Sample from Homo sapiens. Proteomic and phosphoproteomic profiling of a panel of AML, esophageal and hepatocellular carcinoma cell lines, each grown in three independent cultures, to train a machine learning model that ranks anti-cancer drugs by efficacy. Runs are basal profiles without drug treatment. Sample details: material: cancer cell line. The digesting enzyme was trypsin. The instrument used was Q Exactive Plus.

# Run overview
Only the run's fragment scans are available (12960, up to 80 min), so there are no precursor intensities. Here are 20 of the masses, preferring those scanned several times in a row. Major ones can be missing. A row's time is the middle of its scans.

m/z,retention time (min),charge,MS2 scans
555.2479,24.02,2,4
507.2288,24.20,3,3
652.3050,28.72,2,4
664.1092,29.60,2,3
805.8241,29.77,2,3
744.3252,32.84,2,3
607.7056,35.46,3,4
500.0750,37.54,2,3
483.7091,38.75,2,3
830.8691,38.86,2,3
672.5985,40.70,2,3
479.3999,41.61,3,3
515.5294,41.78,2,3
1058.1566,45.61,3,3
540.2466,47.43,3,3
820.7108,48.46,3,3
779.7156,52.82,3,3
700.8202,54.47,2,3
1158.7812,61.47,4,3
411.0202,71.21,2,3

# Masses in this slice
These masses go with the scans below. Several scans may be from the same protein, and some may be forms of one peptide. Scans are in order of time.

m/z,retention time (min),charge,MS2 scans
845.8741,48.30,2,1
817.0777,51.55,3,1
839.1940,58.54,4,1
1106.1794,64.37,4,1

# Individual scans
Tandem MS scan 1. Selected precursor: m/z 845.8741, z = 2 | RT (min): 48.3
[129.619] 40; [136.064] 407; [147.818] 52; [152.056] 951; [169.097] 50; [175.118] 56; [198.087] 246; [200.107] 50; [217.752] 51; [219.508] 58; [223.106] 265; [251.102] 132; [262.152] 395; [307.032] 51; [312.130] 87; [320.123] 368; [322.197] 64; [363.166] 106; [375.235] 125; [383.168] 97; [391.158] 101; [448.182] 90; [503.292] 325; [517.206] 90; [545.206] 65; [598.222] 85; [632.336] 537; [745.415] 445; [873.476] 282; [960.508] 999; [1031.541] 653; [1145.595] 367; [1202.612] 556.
Possible identities:
1) SYS[Phospho]AGNASQLEQLSR (confident, 98%)
Fragment ions:
mz,ion
175.118,y1
262.152,y2
375.235,y3
503.292,y4
632.336,y5
745.415,y6
873.476,y7
960.508,y8
1031.541,y9
1145.595,y10
1202.612,y11
251.102,b2
320.123,b3-H3PO4
391.158,b4-H3PO4
448.182,b5-H3PO4
223.106,a2

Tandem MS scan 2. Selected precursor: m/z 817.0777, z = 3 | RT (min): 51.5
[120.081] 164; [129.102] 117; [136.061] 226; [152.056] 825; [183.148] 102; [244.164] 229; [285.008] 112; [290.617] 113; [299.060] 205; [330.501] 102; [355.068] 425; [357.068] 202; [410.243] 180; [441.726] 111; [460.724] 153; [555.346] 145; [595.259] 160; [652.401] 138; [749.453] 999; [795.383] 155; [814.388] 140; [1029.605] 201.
Possible identities:
1) LSPFHGSSPPQSTPLS[Phospho]PPPLTPK (unlikely, 20%)
2) LSPFHGSS[Phospho]PPQSTPLSPPPLTPK (unlikely, 15%)
3) LS[Phospho]PFHGSSPPQSTPLSPPPLTPK (unlikely, 10%)
4) LSPFHGSSPPQST[Phospho]PLSPPPLTPK (unlikely, 10%)
5) something unlisted (possible, 45%)
Fragment ions for the first candidate:
mz,ion
244.164,y2
555.346,y5
652.401,y6
749.453,y7
129.102,y1-H2O
795.383,b8-H2O
120.081,immonium F

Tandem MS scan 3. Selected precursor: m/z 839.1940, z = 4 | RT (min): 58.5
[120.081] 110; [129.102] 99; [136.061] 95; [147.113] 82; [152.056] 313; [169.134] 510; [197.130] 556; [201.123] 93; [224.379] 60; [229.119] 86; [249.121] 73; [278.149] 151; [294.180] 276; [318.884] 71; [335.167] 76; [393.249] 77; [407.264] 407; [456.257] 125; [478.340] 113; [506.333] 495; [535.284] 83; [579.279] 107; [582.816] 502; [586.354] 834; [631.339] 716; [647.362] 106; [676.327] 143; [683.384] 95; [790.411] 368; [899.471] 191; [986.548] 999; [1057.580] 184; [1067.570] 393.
Possible identities:
1) VPPVLPAPLTPHGTS[Phospho]PVGPPTPPPAPTDPQLTK (possible, 45%)
2) VPPVLPAPLT[Phospho]PHGTSPVGPPTPPPAPTDPQLTK (unlikely, 25%)
3) VPPVLPAPLTPHGTSPVGPPT[Phospho]PPPAPTDPQLTK (unlikely, 10%)
4) VPPVLPAPLTPHGT[Phospho]SPVGPPTPPPAPTDPQLTK (unlikely, 5%)
Fragment ions for the first candidate:
mz,ion
147.113,y1
586.354,y5
899.471,y8
1067.570,y10
582.816,y11++
631.339,y12++
197.130,b2
294.180,b3
393.249,b4
506.333,b5
129.102,y1-H2O
169.134,a2
478.340,a5
407.264,internal-PPVL
579.279,internal-PPAPTD

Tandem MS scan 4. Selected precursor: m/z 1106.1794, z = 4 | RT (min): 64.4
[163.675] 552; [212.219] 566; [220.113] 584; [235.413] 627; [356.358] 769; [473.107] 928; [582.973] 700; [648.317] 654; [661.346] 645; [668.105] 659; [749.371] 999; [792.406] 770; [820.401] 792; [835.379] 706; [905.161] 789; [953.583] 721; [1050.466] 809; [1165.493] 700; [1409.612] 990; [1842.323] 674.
Possible identities:
1) TQSY[Phospho]PTDWSDDESNNPFSSTDANGDSNPFDDDATSGTEVR (unlikely, 20%)
2) TQSYPTDWS[Phospho]DDESNNPFSSTDANGDSNPFDDDATSGTEVR (unlikely, 5%)
3) TQS[Phospho]YPTDWSDDESNNPFSSTDANGDSNPFDDDATSGTEVR (unlikely, 5%)
4) something unlisted (likely, 70%)
Fragment ions for the first candidate:
mz,ion
749.371,y7
1050.466,y10
1165.493,y11
1409.612,y13

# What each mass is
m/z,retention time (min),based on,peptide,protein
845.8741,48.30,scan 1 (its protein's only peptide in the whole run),SYS[Phospho]AGNASQLEQLSR,KANK1 (rests on one peptide)
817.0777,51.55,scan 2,LSPFHGSSPPQSTPLS[Phospho]PPPLTPK (only a guess),"DOCK5, if the peptide is right"
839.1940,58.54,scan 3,VPPVLPAPLTPHGTS[Phospho]PVGPPTPPPAPTDPQLTK (site uncertain),CEP170B
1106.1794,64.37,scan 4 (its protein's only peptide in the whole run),TQSY[Phospho]PTDWSDDESNNPFSSTDANGDSNPFDDDATSGTEVR (only a guess),"PACSIN2, if the peptide is right (rests on one peptide)"